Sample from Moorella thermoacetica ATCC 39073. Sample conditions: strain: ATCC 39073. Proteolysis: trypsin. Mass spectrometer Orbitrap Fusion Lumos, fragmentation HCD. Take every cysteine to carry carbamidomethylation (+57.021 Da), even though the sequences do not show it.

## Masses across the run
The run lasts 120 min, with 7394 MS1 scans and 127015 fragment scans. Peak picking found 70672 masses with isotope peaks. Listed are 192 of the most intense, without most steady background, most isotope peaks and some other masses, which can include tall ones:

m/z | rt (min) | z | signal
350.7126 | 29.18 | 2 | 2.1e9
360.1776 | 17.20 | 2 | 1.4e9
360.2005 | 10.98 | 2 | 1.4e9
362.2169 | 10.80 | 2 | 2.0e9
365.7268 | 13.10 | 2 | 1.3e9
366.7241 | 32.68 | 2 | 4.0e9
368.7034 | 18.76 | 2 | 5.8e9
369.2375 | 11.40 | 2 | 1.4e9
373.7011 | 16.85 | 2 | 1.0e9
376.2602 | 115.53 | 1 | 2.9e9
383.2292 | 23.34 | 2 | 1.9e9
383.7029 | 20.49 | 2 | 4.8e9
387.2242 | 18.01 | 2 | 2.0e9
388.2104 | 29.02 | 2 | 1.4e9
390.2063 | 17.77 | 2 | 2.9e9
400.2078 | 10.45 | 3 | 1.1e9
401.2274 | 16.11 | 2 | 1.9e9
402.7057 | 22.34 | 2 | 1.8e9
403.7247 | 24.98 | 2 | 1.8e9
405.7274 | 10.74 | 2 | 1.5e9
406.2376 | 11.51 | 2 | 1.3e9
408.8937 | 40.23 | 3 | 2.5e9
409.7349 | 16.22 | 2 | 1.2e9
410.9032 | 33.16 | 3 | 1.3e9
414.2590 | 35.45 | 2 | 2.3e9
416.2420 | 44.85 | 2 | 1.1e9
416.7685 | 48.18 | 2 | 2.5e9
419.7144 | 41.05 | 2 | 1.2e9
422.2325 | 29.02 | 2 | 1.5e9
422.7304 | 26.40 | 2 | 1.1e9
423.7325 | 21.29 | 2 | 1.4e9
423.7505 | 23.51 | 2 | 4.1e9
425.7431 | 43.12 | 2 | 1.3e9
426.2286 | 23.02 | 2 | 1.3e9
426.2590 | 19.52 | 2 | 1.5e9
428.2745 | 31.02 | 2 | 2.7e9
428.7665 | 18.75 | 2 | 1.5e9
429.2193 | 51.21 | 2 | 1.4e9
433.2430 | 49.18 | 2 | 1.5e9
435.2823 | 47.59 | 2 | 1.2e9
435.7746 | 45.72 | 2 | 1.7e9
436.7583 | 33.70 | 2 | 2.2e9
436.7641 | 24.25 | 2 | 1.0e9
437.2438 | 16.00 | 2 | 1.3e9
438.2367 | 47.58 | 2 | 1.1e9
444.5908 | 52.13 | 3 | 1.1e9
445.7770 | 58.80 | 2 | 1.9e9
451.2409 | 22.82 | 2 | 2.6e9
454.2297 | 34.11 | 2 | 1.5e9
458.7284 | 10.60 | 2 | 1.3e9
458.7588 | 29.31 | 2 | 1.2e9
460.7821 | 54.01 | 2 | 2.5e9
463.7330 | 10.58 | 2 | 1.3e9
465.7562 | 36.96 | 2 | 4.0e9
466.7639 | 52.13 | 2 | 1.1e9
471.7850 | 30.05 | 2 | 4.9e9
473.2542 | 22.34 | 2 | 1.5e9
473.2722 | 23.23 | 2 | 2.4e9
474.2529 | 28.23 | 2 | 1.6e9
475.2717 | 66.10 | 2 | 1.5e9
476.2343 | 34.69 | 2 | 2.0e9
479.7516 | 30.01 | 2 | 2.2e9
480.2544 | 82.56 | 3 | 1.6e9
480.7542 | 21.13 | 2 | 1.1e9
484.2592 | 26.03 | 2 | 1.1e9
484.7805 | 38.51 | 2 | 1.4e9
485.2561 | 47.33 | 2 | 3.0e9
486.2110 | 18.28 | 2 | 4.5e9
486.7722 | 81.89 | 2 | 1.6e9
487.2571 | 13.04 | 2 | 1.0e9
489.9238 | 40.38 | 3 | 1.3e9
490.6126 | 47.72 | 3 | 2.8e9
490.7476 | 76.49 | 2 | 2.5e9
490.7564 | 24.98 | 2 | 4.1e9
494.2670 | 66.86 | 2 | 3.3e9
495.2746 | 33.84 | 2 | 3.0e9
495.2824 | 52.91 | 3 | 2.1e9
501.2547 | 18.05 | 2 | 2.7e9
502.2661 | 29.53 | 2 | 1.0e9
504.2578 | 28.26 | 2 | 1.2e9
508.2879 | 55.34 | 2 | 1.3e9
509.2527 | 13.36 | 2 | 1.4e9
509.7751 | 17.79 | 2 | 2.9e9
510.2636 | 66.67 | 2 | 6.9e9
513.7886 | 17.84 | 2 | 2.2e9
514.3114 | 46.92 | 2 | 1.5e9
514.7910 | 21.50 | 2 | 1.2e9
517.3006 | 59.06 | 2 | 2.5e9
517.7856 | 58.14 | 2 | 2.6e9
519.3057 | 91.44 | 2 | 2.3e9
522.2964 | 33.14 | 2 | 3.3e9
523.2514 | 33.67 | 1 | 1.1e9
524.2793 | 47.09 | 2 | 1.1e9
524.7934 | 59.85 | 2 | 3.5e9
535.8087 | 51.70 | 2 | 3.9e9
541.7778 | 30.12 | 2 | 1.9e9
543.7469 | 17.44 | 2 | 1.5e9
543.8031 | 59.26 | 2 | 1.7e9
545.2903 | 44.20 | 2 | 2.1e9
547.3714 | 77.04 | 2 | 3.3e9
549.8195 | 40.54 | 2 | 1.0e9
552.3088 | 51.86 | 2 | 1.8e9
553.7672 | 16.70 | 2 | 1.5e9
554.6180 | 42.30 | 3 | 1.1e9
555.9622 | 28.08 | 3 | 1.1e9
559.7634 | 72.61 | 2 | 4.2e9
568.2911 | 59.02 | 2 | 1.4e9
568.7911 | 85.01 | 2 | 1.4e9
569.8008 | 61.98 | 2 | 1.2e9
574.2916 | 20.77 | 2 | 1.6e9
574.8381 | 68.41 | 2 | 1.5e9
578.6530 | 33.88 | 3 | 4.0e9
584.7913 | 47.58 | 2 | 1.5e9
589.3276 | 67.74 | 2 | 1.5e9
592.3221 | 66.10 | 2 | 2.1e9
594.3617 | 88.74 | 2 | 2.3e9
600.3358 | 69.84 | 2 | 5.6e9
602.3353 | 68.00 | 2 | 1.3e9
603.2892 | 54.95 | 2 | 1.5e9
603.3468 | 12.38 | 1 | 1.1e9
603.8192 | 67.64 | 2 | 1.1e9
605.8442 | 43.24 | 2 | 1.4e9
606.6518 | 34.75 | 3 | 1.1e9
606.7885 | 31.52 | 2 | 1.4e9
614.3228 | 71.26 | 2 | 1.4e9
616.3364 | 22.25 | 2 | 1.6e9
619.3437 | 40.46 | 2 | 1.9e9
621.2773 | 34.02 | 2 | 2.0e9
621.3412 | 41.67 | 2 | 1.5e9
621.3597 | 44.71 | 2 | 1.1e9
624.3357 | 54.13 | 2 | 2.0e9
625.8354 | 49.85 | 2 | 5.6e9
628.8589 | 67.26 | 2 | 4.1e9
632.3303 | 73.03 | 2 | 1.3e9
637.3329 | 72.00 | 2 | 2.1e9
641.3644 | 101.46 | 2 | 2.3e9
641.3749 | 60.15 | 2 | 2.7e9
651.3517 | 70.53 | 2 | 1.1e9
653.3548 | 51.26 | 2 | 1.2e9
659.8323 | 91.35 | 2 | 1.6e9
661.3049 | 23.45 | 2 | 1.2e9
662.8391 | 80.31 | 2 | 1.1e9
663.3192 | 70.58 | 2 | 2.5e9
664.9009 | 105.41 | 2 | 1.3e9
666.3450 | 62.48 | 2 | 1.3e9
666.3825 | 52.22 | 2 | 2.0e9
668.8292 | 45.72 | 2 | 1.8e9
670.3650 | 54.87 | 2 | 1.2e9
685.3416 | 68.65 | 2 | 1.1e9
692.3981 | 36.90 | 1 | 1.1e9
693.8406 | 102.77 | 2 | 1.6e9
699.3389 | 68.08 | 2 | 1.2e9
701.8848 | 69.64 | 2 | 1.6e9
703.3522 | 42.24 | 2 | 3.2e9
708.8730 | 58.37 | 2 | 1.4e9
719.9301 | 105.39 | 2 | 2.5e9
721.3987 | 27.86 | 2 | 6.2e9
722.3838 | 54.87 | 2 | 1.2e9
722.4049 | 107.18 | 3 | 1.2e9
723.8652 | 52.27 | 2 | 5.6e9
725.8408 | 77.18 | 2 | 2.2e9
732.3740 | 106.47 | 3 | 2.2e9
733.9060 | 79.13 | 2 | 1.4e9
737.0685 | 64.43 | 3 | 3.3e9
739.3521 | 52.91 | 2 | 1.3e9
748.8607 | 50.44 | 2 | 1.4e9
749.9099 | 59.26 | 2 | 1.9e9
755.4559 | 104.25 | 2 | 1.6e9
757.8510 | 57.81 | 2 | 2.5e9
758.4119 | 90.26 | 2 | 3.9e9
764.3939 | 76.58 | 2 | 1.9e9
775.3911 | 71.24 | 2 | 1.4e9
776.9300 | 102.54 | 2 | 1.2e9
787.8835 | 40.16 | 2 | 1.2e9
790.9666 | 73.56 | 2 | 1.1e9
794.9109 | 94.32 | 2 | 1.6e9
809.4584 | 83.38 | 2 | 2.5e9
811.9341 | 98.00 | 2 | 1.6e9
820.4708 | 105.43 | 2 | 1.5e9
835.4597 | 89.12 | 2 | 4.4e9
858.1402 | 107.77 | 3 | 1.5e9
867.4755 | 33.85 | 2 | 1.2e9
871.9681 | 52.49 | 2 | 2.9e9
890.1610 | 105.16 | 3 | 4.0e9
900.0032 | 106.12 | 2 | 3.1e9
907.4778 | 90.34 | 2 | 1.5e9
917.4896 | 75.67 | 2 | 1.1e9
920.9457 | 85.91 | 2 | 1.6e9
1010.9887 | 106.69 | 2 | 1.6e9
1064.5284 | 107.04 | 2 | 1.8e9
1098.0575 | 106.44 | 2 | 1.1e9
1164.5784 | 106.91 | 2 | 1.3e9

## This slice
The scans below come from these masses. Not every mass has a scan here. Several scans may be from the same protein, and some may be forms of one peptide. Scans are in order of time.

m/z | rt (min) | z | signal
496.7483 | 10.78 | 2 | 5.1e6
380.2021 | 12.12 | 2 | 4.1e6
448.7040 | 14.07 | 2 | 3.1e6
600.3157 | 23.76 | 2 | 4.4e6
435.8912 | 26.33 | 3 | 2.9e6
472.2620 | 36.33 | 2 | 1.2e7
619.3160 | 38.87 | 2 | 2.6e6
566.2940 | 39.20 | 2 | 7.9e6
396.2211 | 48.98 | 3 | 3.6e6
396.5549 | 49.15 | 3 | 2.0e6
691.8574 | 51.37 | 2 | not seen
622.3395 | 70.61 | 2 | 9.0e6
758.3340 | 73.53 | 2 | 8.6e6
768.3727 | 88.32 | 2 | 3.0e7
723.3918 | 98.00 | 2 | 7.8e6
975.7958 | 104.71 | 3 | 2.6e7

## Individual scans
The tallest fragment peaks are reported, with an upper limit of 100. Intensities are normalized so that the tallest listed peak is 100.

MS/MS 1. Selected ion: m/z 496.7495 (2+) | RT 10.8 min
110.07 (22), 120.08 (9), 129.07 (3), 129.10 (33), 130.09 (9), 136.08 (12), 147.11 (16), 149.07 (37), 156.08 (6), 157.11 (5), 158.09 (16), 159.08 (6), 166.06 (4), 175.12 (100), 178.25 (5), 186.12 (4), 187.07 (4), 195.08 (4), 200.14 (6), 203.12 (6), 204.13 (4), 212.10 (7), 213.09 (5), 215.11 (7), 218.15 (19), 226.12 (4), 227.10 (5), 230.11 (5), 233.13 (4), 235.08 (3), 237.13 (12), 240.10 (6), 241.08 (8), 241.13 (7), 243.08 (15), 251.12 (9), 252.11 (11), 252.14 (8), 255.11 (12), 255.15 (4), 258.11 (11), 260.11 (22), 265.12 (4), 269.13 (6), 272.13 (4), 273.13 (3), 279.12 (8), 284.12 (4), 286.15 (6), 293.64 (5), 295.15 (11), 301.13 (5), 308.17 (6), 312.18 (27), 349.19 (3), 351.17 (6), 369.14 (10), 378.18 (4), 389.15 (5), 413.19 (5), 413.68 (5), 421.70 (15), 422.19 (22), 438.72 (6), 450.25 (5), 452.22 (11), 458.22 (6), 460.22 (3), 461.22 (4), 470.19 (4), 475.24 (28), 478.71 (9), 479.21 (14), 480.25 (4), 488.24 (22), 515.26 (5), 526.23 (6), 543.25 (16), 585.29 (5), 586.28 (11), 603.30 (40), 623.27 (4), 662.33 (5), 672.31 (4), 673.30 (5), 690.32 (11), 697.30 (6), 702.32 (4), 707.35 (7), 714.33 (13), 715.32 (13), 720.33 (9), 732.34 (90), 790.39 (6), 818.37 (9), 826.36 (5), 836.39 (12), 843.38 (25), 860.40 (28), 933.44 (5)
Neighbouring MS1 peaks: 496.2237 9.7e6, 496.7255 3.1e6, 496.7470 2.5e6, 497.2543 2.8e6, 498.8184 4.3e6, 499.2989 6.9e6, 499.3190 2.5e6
Top hit: REQEFQR 0.98
Labelled peaks:
175.12: y1
488.24: p-NH3++
543.25: b4
158.09: y1-NH3
836.39: y6
690.32: b5
818.37: b6
120.08: immonium F
707.35: y5
269.13: b2-NH3
790.39: a6
526.23: b4-NH3
286.15: b2
157.11: y1-H2O
662.33: a5
450.25: y3
515.26: a4
673.30: b5-NH3
272.13: b4++
672.31: b5-H2O
Probable second peptide in the scan: MQEQYHR, charge 2, m/z 496.23; its peaks: b2 260.11, y2 312.18, b3 389.15, y3 475.24, y4 603.30, y5 732.34, y6 860.40

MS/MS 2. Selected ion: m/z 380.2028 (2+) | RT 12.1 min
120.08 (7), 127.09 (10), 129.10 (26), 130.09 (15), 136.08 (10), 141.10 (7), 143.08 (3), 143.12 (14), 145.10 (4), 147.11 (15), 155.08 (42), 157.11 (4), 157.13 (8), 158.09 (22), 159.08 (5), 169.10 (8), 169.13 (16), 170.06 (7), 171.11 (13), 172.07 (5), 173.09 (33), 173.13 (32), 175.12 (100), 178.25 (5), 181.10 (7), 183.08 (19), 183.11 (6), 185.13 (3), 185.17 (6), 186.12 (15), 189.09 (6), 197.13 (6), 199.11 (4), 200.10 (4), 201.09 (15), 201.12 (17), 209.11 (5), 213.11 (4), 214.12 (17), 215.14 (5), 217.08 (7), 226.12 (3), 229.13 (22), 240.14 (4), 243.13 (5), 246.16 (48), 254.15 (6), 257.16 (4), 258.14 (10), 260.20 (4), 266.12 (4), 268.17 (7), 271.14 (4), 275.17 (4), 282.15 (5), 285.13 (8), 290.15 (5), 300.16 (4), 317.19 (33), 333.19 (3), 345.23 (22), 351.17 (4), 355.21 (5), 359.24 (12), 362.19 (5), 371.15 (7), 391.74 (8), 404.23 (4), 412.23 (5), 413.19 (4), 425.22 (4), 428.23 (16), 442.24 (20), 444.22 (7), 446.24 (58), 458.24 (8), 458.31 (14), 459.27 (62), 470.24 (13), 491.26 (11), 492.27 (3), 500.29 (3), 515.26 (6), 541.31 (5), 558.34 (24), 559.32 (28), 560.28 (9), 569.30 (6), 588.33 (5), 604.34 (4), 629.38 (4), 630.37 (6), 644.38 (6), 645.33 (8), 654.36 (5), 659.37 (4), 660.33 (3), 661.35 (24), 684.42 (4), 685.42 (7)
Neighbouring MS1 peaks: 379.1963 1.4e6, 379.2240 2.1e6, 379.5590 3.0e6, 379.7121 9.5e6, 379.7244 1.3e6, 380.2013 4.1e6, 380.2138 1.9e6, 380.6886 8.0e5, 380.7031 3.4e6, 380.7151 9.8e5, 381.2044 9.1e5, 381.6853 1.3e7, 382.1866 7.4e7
Top hit: EAIEAAR 0.98
Labelled peaks:
175.12: y1
446.24: y4
246.16: y2
173.09: a2
317.19: y3
559.32: y5
158.09: y1-NH3
229.13: y2-NH3
183.08: b2-H2O
428.23: y4-H2O
201.09: b2
541.31: y5-H2O
300.16: y3-NH3
157.11: y1-H2O

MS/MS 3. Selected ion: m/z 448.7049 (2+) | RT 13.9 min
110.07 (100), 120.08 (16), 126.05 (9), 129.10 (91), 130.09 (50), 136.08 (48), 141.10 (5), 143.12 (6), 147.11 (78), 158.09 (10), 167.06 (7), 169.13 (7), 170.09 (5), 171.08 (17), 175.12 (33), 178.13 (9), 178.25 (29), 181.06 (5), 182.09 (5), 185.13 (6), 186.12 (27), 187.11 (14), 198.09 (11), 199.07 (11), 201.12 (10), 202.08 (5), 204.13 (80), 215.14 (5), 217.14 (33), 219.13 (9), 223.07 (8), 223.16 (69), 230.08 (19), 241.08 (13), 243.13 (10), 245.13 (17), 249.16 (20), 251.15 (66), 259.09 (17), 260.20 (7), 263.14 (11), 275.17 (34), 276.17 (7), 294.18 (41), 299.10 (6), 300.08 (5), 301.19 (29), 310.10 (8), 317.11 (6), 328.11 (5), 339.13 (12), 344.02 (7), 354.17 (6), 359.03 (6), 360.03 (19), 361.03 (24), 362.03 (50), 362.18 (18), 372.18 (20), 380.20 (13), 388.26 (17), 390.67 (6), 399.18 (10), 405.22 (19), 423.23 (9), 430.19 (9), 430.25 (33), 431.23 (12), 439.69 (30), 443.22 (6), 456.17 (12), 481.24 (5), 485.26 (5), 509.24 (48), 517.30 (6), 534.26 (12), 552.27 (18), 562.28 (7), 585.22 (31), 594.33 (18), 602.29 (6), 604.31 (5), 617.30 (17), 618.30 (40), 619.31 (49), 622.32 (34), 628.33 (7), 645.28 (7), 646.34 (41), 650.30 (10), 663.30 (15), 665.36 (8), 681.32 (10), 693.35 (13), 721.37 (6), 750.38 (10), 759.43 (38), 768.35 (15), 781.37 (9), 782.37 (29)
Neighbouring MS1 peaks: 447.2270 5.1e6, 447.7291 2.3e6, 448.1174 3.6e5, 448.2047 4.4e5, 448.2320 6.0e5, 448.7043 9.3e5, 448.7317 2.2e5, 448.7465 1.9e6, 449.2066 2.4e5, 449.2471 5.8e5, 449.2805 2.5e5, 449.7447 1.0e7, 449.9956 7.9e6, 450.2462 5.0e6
Top hit: QSEEEFK 0.99
Labelled peaks:
129.10: y1-H2O
147.11: y1
130.09: y1-NH3
294.18: y2
585.22: b5-H2O
439.69: p-H2O++
405.22: y3-H2O
552.27: y4
120.08: immonium F
663.30: y5-H2O
768.35: y6
456.17: b4-H2O
534.26: y4-H2O
199.07: b2-NH3
198.09: b2-H2O
681.32: y5
423.23: y3
276.17: y2-H2O
328.11: b3-NH3
Probable second peptide in the scan: HLEELAGK, charge 2, m/z 448.75; its peaks: y2 204.13, y3 275.17, b3 380.20, y4 388.26, b4 509.24, y5 517.30, y7 759.43

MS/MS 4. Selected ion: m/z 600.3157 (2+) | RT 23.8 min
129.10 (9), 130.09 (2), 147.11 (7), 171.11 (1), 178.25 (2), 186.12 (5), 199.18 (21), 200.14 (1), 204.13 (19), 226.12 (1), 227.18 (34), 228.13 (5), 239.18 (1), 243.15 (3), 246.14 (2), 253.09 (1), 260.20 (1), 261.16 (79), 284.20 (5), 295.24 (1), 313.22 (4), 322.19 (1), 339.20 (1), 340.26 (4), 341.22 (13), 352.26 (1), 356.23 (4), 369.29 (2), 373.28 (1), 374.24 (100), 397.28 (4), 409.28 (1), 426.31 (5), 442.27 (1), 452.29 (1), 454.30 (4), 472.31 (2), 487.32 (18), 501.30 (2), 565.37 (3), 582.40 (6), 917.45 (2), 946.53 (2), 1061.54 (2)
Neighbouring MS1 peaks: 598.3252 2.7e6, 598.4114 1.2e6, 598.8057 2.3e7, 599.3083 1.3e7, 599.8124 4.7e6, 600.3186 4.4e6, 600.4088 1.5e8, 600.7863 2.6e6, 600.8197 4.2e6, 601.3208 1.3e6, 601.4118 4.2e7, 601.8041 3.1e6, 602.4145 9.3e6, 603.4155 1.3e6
Top hit: EAAGQELPVASK 0.60
Labelled peaks:
129.10: y1-H2O
147.11: y1
130.09: y1-NH3
501.30: y5

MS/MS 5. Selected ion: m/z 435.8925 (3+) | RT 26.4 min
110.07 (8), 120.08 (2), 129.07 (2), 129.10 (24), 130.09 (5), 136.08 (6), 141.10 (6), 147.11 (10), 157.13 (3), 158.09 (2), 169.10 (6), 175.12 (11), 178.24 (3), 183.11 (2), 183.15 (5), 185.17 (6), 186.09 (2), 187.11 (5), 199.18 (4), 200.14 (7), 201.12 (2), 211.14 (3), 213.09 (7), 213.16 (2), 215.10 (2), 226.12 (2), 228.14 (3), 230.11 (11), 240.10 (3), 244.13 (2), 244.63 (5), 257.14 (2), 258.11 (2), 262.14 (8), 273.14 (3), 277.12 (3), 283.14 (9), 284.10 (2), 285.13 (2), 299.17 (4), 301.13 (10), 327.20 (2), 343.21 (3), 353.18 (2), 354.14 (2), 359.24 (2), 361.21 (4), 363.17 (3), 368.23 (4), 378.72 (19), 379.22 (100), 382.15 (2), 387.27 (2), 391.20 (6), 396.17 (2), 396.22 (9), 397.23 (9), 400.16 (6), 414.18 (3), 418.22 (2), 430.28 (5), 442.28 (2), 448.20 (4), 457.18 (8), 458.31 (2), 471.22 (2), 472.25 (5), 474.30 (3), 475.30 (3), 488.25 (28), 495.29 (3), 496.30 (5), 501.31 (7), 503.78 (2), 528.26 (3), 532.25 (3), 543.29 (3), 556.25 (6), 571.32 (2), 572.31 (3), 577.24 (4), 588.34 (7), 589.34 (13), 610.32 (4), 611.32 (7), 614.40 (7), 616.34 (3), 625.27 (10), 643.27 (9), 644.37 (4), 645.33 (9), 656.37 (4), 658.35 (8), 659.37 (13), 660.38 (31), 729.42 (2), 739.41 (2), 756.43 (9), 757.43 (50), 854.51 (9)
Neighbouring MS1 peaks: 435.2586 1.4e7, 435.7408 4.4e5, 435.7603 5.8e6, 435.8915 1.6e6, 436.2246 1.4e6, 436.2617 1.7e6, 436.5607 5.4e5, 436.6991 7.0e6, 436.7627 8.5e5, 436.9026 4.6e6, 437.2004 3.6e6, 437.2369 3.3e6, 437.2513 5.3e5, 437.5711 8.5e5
Top hit: YHFEIKPSER 0.90
Labelled peaks:
488.25: y4
175.12: y1
301.13: b2
110.07: immonium H
136.08: immonium Y
391.20: y3
244.63: y4++
577.24: b4
448.20: b3
273.14: a2
616.34: y5
120.08: immonium F
729.42: y6
471.22: y4-NH3
158.09: y1-NH3
Probable second peptide in the scan: IPANLVDK, charge 2, m/z 435.26; its peaks: y1 147.11, b2 211.14, y2 262.14, y3 361.21, b4 396.22, y4 474.30, y5 588.34, y6 659.37, y7 756.43

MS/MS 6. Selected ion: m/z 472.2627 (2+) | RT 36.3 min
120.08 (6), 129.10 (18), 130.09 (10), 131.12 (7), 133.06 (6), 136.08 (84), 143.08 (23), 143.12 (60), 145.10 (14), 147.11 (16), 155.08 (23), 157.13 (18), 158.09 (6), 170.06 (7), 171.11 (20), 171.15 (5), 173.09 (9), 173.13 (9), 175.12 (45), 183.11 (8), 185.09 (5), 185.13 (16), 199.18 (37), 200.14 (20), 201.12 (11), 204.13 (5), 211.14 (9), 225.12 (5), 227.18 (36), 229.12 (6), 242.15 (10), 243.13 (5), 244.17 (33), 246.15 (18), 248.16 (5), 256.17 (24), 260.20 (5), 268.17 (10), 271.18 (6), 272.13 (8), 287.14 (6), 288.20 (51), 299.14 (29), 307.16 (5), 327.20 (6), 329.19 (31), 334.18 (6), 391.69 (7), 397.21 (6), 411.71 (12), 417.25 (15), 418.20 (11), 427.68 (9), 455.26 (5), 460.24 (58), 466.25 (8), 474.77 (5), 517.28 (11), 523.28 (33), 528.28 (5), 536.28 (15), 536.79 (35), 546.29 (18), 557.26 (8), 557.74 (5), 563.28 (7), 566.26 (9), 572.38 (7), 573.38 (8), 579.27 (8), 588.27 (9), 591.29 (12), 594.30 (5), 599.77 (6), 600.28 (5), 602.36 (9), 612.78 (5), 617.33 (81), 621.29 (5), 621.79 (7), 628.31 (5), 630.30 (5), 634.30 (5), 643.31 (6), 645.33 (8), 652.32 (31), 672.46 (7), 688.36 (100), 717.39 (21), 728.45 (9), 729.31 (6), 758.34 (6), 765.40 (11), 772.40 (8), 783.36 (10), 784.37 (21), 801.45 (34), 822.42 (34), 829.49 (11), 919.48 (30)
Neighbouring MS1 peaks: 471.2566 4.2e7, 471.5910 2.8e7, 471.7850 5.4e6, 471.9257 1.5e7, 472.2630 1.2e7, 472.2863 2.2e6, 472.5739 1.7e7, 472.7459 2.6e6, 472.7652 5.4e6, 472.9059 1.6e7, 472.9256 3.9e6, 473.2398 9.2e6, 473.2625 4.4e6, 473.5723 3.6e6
Top hit: AALAAELER 0.99
Labelled peaks:
688.36: y6
617.33: y5
175.12: y1
801.45: y7
256.17: b3
143.08: b2
546.29: y4
417.25: y3
272.13: internal AAE
287.14: y2-NH3
158.09: y1-NH3
327.20: b4
528.28: y4-H2O
Probable second peptide in the scan: AVYYPGLEGHPGR, charge 3, m/z 472.57; its peaks: b2 171.11, y3 329.19, b3 334.18, y4 466.25, y5 523.28, b5 594.30, y6 652.32, y7 765.40, y8 822.42, y9 919.48

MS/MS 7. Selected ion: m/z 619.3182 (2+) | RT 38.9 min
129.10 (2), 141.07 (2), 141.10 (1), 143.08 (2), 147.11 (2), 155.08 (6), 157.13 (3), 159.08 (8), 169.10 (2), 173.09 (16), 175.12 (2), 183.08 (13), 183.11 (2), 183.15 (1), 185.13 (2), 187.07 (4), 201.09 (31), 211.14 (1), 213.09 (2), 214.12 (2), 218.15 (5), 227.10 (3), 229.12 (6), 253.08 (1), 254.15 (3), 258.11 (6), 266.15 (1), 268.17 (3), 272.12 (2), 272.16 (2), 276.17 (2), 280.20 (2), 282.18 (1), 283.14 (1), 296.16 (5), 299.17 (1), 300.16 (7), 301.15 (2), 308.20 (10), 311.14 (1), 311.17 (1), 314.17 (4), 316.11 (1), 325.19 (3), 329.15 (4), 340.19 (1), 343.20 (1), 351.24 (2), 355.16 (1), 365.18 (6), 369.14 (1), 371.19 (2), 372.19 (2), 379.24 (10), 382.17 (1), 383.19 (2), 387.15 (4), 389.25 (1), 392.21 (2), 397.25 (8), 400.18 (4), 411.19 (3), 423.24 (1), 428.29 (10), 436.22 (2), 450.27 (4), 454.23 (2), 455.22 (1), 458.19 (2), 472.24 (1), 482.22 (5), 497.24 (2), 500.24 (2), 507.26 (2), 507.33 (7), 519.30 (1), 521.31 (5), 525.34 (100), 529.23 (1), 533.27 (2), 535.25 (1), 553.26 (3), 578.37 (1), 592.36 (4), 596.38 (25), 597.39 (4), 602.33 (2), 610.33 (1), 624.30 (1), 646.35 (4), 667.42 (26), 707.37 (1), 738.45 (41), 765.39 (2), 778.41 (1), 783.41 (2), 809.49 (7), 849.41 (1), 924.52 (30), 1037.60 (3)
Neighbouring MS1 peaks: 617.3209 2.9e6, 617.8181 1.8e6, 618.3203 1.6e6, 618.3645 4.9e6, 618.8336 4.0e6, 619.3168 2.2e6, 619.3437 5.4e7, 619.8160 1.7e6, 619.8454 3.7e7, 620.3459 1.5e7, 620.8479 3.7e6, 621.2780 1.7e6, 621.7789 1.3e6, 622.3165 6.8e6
Top hit: [-17.0265]-QTELHLQETR 0.90
Labelled peaks:
646.35: y5
175.12: y1
213.09: b2
533.27: y4
783.41: y6
276.17: y2
392.21: y6++
455.22: b4
Probable second peptide in the scan: EALDAAAAPPIAK, charge 2, m/z 619.34; its peaks: y1 147.11, b2 201.09, y2 218.15, b3 314.17, y4 428.29, b5 500.24, y5 525.34, y6 596.38, y7 667.42, y8 738.45, y9 809.49, y10 924.52, y11 1037.60

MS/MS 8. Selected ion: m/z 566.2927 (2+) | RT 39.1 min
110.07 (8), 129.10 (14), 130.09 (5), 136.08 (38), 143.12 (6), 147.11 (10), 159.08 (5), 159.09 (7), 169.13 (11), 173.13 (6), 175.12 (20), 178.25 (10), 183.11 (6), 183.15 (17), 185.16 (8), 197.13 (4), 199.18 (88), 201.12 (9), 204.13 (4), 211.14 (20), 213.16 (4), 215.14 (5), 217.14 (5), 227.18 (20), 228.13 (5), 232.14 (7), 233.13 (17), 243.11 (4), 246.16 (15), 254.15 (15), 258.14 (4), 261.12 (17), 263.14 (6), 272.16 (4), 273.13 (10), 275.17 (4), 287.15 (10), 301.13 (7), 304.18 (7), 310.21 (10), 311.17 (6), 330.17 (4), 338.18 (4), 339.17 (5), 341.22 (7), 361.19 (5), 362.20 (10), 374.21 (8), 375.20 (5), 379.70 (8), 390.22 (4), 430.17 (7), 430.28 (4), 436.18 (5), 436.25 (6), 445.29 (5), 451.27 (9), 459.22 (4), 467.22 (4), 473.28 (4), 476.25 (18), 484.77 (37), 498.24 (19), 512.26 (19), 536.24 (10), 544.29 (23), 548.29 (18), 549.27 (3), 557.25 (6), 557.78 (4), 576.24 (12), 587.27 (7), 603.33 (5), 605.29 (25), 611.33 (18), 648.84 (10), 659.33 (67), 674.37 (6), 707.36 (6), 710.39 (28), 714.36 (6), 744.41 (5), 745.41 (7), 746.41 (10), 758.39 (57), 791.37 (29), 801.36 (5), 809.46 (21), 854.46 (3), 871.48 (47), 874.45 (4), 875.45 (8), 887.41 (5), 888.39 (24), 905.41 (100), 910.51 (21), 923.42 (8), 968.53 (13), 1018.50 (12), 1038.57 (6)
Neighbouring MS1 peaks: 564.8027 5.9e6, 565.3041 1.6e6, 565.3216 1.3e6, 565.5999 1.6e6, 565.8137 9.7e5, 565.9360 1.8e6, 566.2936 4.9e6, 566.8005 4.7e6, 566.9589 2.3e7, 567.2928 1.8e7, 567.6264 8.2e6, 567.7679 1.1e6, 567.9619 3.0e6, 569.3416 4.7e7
Top hit: LINWENSQK 0.99
Labelled peaks:
905.41: y7
199.18: a2
791.37: y6
605.29: y5
888.39: y7-NH3
227.18: b2
476.25: y4
129.10: y1-H2O
1018.50: y8
362.20: y3
147.11: y1
159.09: immonium W
341.22: b3
587.27: y5-H2O
130.09: y1-NH3
887.41: y7-H2O
557.78: p-NH3++
258.14: y2-NH3
459.22: y4-NH3
275.17: y2
Probable second peptide in the scan: ASLMGSNQTVVIHEGR, charge 3, m/z 566.96; its peaks: b2 159.08, y1 175.12, y2 232.14, b3 272.16, y3 361.19, y4 498.24, y5 611.33, y6 710.39, y7 809.46, y8 910.51, y9 1038.57

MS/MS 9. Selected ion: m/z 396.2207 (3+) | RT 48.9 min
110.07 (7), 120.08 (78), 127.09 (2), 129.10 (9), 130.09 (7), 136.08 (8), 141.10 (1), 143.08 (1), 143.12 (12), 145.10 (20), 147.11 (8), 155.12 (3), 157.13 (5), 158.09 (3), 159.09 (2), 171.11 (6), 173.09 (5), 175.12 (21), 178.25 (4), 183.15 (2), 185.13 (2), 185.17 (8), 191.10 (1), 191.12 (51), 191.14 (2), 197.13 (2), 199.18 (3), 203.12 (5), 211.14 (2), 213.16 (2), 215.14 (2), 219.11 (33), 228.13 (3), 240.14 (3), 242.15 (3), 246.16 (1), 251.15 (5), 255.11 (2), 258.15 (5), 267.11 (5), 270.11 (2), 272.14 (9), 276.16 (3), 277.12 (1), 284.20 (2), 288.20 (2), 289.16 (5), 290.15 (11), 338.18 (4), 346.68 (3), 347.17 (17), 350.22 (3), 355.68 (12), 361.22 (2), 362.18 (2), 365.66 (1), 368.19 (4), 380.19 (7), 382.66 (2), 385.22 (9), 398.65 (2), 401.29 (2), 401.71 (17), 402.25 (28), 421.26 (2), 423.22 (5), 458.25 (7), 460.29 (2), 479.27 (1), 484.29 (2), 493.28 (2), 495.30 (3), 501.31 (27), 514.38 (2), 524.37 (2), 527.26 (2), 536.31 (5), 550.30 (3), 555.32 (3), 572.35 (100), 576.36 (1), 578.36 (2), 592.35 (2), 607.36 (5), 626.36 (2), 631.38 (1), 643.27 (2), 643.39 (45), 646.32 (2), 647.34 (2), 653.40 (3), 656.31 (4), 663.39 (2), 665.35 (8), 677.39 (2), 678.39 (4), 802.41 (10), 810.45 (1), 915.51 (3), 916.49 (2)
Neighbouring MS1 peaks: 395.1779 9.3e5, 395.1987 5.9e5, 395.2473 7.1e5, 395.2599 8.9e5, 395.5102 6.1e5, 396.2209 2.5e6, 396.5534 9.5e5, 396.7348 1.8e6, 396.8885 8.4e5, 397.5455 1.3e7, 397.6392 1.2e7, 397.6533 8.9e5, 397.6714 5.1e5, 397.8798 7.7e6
Top hit: TAVLHELFEK 0.99
Labelled peaks:
120.08: immonium F
145.10: a2
401.71: y6++
802.41: y6
129.10: y1-H2O
147.11: y1
665.35: y5
458.25: y7++
380.19: internal LHE
110.07: immonium H
130.09: y1-NH3
173.09: b2
536.31: y4
423.22: y3
258.15: y2-H2O
276.16: y2
350.22: internal VLH
527.26: internal HELF
362.18: internal LHE-H2O
647.34: y5-H2O
493.28: internal LHEL
284.20: internal AVL
421.26: internal AVLH
479.27: internal VLHE

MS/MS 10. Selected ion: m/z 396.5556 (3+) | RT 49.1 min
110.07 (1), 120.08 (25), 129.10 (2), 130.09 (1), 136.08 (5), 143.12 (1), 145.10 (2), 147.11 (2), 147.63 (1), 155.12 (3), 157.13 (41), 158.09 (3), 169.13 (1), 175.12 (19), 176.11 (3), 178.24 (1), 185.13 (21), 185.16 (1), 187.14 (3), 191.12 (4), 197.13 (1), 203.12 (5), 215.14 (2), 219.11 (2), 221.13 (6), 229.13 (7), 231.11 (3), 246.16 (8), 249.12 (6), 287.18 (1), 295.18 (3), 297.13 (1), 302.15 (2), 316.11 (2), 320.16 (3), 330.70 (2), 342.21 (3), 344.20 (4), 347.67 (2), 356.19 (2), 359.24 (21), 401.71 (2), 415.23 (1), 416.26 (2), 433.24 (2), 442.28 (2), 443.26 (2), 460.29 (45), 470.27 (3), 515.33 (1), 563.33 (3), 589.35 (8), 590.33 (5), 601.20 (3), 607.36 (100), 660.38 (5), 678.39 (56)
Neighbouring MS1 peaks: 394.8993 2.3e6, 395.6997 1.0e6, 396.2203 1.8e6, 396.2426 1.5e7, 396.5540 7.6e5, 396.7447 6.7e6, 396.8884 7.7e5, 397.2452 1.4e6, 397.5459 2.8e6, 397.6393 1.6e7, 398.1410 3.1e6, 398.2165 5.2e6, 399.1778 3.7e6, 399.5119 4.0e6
Top hit: GYSGRHIGLAR with an M+1 precursor 0.25; alternatively TAVLHELFEK with an M+1 precursor 0.15
Another sequence also explains some of the peaks.
Labelled peaks (top candidate):
359.24: y3
175.12: y1
246.16: y2
229.13: y2-NH3
136.08: immonium Y
342.21: y3-NH3
158.09: y1-NH3
416.26: y4
110.07: immonium H

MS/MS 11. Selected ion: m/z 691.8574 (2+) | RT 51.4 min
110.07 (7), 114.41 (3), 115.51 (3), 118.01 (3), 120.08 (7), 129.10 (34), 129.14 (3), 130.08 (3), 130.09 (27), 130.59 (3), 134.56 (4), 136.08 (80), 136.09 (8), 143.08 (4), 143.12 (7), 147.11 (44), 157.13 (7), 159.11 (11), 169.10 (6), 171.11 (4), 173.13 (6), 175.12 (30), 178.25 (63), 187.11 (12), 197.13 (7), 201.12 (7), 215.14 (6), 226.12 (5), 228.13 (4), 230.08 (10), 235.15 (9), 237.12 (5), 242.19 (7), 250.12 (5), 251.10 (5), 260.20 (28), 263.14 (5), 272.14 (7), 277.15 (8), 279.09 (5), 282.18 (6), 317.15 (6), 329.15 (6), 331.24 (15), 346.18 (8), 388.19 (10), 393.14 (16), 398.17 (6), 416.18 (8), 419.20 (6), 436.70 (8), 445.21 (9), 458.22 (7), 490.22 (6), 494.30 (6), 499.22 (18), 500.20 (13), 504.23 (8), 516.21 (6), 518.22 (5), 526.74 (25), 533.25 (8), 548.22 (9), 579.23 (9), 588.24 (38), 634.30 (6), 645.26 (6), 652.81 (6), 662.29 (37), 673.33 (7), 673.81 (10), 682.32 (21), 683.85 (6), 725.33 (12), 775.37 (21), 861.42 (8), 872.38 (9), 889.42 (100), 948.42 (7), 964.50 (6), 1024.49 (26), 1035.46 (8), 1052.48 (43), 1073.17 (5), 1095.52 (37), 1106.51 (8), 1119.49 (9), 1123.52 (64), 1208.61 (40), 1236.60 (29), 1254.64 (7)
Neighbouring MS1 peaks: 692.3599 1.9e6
Top hit: RDFNELNYALK 0.99
Labelled peaks:
889.42: b7
136.08: immonium Y
1123.52: b9
147.11: y1
1052.48: b8
1208.61: y10-H2O
662.29: b5
1095.52: a9
129.10: y1-H2O
1236.60: b10
260.20: y2
130.09: y1-NH3
1024.49: a8
526.74: b8++
775.37: b6
331.24: y3
388.19: b6++
445.21: b7++
872.38: b7-NH3
1106.51: b9-NH3
533.25: b4
436.70: b7-NH3++
861.42: a7
1035.46: b8-NH3
120.08: immonium F
242.19: y2-H2O
272.14: b2
645.26: b5-NH3
964.50: y8
419.20: b3
494.30: y4
228.13: internal LN

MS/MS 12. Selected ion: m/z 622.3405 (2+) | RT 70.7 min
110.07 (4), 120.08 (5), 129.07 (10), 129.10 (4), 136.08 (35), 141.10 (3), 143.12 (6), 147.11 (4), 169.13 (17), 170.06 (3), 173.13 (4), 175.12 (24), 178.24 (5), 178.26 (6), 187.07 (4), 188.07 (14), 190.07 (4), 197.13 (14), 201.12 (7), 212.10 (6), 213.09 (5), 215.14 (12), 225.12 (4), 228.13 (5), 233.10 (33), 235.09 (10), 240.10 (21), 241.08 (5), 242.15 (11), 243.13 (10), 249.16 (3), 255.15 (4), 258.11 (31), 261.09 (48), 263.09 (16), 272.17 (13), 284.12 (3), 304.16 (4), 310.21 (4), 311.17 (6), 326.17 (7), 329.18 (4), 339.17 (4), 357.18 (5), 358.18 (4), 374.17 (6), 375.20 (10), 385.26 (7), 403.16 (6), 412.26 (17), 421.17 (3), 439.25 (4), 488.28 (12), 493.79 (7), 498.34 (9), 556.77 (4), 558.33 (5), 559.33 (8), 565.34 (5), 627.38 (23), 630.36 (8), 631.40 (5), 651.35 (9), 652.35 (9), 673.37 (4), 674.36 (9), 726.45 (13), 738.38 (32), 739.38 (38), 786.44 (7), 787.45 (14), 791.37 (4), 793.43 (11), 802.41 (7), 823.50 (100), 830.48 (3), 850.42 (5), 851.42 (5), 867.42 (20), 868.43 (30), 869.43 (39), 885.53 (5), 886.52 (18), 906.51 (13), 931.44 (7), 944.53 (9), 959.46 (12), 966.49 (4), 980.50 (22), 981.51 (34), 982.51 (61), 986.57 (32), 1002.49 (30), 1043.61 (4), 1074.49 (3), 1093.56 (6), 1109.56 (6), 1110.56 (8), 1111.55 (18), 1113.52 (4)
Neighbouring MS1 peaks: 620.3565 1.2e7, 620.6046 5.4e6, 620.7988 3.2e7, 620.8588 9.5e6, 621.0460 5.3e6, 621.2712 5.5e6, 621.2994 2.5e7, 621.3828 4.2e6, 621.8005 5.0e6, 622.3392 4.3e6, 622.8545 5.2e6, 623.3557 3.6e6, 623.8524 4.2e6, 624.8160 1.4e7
Top hit: EQYPVELLPR 0.99
Labelled peaks:
823.50: y7
136.08: immonium Y
986.57: y8
258.11: b2
175.12: y1
627.38: y5
240.10: b2-H2O
412.26: y7++
272.17: y2
726.45: y6
498.34: y4
326.17: internal PVE
385.26: y3
493.79: y8++
403.16: b3-H2O
241.08: b2-NH3
255.15: y2-NH3
421.17: b3

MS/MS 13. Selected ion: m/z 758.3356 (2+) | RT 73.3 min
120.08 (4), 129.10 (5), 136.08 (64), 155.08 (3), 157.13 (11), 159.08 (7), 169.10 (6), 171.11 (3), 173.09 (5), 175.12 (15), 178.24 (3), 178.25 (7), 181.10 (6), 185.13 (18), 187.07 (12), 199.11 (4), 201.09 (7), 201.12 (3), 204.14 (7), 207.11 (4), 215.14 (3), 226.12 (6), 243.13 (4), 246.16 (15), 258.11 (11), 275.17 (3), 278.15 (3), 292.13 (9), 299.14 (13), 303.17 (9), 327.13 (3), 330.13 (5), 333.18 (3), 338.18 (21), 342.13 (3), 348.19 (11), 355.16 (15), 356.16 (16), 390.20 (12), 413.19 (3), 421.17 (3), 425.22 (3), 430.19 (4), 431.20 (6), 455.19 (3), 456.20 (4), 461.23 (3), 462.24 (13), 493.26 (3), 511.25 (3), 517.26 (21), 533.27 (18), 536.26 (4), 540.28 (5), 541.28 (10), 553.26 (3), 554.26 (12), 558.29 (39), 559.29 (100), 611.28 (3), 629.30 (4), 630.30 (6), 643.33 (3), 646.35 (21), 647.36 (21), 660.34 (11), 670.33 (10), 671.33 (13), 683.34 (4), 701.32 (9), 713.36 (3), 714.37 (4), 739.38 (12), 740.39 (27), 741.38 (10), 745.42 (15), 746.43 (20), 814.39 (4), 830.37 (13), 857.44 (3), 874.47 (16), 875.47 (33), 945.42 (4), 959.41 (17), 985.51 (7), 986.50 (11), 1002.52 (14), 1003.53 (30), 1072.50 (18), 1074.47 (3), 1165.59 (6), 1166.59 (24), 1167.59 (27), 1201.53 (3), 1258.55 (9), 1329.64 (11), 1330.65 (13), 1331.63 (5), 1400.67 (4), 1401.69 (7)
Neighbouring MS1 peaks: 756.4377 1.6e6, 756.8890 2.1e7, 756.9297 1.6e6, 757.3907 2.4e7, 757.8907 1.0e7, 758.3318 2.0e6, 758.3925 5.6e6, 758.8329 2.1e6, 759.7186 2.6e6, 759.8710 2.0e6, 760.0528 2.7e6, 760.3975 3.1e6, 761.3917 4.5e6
Top hit: GEAGELEEFTDYR 0.99
Labelled peaks:
136.08: immonium Y
338.18: y2
1072.50: y8
959.41: y7
175.12: y1
830.37: y6
554.26: y4
187.07: b2
258.11: b3
1258.55: y10
701.32: y5
159.08: a2
120.08: immonium F
1201.53: y9
Probable second peptide in the scan: IAYYQEVLASEAR, charge 2, m/z 756.89; its peaks: b2 185.13, y2 246.16, b3 348.19, y5 533.27, y6 646.35, y7 745.42, y8 874.47, y9 1002.52, y10 1165.59

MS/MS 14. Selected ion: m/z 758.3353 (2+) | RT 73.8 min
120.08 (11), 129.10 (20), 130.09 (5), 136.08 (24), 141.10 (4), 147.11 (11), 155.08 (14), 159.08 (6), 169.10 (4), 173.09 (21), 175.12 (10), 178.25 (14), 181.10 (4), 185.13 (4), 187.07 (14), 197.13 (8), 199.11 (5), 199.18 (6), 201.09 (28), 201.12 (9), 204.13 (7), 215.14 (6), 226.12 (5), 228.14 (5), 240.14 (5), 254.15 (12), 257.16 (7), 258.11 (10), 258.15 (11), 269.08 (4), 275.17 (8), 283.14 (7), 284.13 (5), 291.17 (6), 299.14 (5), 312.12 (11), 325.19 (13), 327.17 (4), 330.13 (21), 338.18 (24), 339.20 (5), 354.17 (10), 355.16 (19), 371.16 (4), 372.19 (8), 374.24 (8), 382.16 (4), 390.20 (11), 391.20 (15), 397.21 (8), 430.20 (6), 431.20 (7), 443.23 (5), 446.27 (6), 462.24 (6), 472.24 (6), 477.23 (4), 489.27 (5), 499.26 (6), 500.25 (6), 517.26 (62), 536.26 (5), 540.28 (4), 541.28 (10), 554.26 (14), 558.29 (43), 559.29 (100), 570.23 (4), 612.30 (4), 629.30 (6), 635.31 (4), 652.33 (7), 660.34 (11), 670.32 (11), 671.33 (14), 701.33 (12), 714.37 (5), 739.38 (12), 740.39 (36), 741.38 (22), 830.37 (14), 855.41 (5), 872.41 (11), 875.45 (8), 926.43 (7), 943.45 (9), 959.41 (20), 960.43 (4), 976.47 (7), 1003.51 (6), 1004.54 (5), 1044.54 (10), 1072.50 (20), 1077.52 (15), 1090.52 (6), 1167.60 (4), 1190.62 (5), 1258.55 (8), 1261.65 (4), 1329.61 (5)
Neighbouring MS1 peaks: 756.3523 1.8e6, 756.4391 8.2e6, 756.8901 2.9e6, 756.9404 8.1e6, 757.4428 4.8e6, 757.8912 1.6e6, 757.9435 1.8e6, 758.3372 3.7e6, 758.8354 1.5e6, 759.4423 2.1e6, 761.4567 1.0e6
The same precursor as scan 13. Shared peaks include that scan's y1, y2, y4, y5, y6, y7, y8 and y10.
Top hit: GEAGELEEFTDYR 0.99
Labelled peaks:
136.08: immonium Y
338.18: y2
959.41: y7
1072.50: y8
187.07: b2
554.26: y4
830.37: y6
701.33: y5
120.08: immonium F
175.12: y1
258.11: b3
1258.55: y10
159.08: a2
1329.61: y11

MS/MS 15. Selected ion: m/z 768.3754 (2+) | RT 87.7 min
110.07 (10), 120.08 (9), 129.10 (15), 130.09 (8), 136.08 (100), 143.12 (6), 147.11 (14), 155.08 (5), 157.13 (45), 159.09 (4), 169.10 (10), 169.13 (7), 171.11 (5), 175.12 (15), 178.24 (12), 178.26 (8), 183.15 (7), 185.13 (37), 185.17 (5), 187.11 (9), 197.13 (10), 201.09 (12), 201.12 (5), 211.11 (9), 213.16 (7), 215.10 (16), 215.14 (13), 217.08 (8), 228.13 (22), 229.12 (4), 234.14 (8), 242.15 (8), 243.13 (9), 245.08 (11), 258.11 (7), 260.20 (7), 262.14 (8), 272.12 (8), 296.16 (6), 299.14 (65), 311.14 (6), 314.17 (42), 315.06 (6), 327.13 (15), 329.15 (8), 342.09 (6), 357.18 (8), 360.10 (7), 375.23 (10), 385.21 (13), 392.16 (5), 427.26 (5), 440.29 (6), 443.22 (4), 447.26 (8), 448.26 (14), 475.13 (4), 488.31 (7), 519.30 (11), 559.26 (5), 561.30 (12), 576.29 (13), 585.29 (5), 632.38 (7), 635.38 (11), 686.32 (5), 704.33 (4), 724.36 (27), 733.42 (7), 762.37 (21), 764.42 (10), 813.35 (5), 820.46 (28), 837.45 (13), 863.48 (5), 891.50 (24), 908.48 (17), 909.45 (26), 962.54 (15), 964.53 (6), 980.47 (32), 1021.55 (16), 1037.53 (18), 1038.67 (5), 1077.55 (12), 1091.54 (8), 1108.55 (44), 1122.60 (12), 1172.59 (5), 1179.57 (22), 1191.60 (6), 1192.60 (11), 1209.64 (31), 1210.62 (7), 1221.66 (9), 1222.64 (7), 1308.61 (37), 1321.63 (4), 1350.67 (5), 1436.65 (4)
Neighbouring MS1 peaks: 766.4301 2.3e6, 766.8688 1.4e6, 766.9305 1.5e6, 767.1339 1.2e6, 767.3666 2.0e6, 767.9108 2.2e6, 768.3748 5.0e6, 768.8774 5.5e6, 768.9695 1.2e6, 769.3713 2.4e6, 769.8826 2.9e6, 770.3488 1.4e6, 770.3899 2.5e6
Top hit: VQEAQAFWQSWR 0.99
Labelled peaks:
1308.61: y10
980.47: y7
909.45: y6
1179.57: y9
228.13: b2
762.37: y5
175.12: y1
576.29: y4
120.08: immonium F
211.11: b2-NH3
357.18: b3
329.15: internal QEA
311.14: internal QEA-H2O
559.26: y4-NH3
159.09: immonium W
Probable second peptide in the scan: AIEIAEAIYNNVSK, charge 2, m/z 767.91; its peaks: y1 147.11, b2 185.13, y2 234.14, b3 314.17, b4 427.26, y4 447.26, y6 724.36, y7 837.45, y8 908.48, y9 1037.53, y11 1221.66

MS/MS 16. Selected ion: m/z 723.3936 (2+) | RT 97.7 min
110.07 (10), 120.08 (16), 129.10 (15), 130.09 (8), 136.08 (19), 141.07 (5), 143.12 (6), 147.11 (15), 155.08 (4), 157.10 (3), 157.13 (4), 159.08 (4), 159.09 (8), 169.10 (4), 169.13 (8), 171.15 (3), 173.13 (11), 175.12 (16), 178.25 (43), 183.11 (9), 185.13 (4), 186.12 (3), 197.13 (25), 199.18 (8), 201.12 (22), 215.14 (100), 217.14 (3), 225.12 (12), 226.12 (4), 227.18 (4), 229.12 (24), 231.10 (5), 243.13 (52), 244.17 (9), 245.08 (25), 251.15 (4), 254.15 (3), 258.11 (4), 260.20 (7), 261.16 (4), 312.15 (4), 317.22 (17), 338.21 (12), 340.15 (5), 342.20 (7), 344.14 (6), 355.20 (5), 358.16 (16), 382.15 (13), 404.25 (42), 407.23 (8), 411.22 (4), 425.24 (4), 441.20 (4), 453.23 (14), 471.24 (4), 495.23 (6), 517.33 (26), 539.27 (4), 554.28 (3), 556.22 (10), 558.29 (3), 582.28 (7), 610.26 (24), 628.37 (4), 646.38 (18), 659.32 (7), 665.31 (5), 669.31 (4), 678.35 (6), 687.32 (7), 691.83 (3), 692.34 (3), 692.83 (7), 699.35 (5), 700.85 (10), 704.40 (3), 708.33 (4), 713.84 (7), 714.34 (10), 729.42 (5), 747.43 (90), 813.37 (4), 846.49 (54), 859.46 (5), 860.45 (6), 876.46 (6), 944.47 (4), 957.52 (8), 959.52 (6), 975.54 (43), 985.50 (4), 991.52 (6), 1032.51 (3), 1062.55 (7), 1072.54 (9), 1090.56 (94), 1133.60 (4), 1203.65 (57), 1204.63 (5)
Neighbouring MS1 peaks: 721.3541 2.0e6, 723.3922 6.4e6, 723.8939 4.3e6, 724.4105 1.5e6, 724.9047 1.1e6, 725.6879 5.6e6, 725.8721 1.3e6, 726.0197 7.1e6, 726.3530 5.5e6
Top hit: ELLDEVTEISGLK 0.99
Labelled peaks:
215.14: a2
1090.56: y10
747.43: y7
1203.65: y11
846.49: y8
243.13: b2
975.54: y9
404.25: y4
517.33: y5
245.08: internal DE
229.12: internal LD
201.12: internal VT
646.38: y6
317.22: y3
358.16: internal LDE
129.10: y1-H2O
147.11: y1
453.23: b4-H2O
338.21: b3-H2O
225.12: b2-H2O
173.13: internal VT-CO
1072.54: y10-H2O
183.11: internal VT-H2O
957.52: y9-H2O
130.09: y1-NH3
199.18: internal LL-CO
260.20: y2
582.28: b5-H2O
342.20: internal LLD
344.14: internal DEV
340.15: internal LDE-H2O
231.10: internal TE
729.42: y7-H2O
699.35: b6
227.18: internal LL
471.24: b4
628.37: y6-H2O

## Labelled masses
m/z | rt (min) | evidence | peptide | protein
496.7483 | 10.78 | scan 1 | REQEFQR | Chromosome segregation ATPases-like protein (Q2RL69)
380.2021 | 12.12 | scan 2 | EAIEAAR | Chromosome segregation ATPases-like protein (Q2RL69)
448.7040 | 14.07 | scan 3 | QSEEEFK | Chromosome segregation ATPases-like protein (Q2RL69)
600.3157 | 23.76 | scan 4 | EAAGQELPVASK (uncertain) | Chromosome segregation ATPases-like protein (Q2RL69), if the peptide is right
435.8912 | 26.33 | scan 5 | YHFEIKPSER | Chromosome segregation ATPases-like protein (Q2RL69)
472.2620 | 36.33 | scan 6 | AALAAELER | Chromosome segregation ATPases-like protein (Q2RL69)
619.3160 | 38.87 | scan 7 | [-17.0265]-QTELHLQETR | Chromosome segregation ATPases-like protein (Q2RL69)
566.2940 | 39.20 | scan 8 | LINWENSQK | Chromosome segregation ATPases-like protein (Q2RL69)
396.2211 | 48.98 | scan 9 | TAVLHELFEK | Chromosome segregation ATPases-like protein (Q2RL69)
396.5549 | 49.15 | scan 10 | GYSGRHIGLAR with an M+1 precursor (only a guess) | -
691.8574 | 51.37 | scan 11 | RDFNELNYALK | Chromosome segregation ATPases-like protein (Q2RL69)
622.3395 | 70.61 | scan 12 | EQYPVELLPR | Chromosome segregation ATPases-like protein (Q2RL69)
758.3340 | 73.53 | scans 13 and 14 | GEAGELEEFTDYR | Chromosome segregation ATPases-like protein (Q2RL69)
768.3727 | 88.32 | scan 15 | VQEAQAFWQSWR | Chromosome segregation ATPases-like protein (Q2RL69)
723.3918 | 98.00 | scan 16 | ELLDEVTEISGLK | Chromosome segregation ATPases-like protein (Q2RL69)
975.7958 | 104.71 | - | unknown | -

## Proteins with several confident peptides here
- Scans 1, 2, 3, 5, 6, 7, 8, 9, 11, 12, 13, 14, 15 and 16: 13 peptides of Chromosome segregation ATPases-like protein (Moth_0490, Q2RL69). These scans cover residues 692-700, 722-734, 745-776, 795-803, 809-815, 866-872, 881-898, 907-916, 944-953 and 957-969 of its 1207 residues. Scan 4 may belong here too.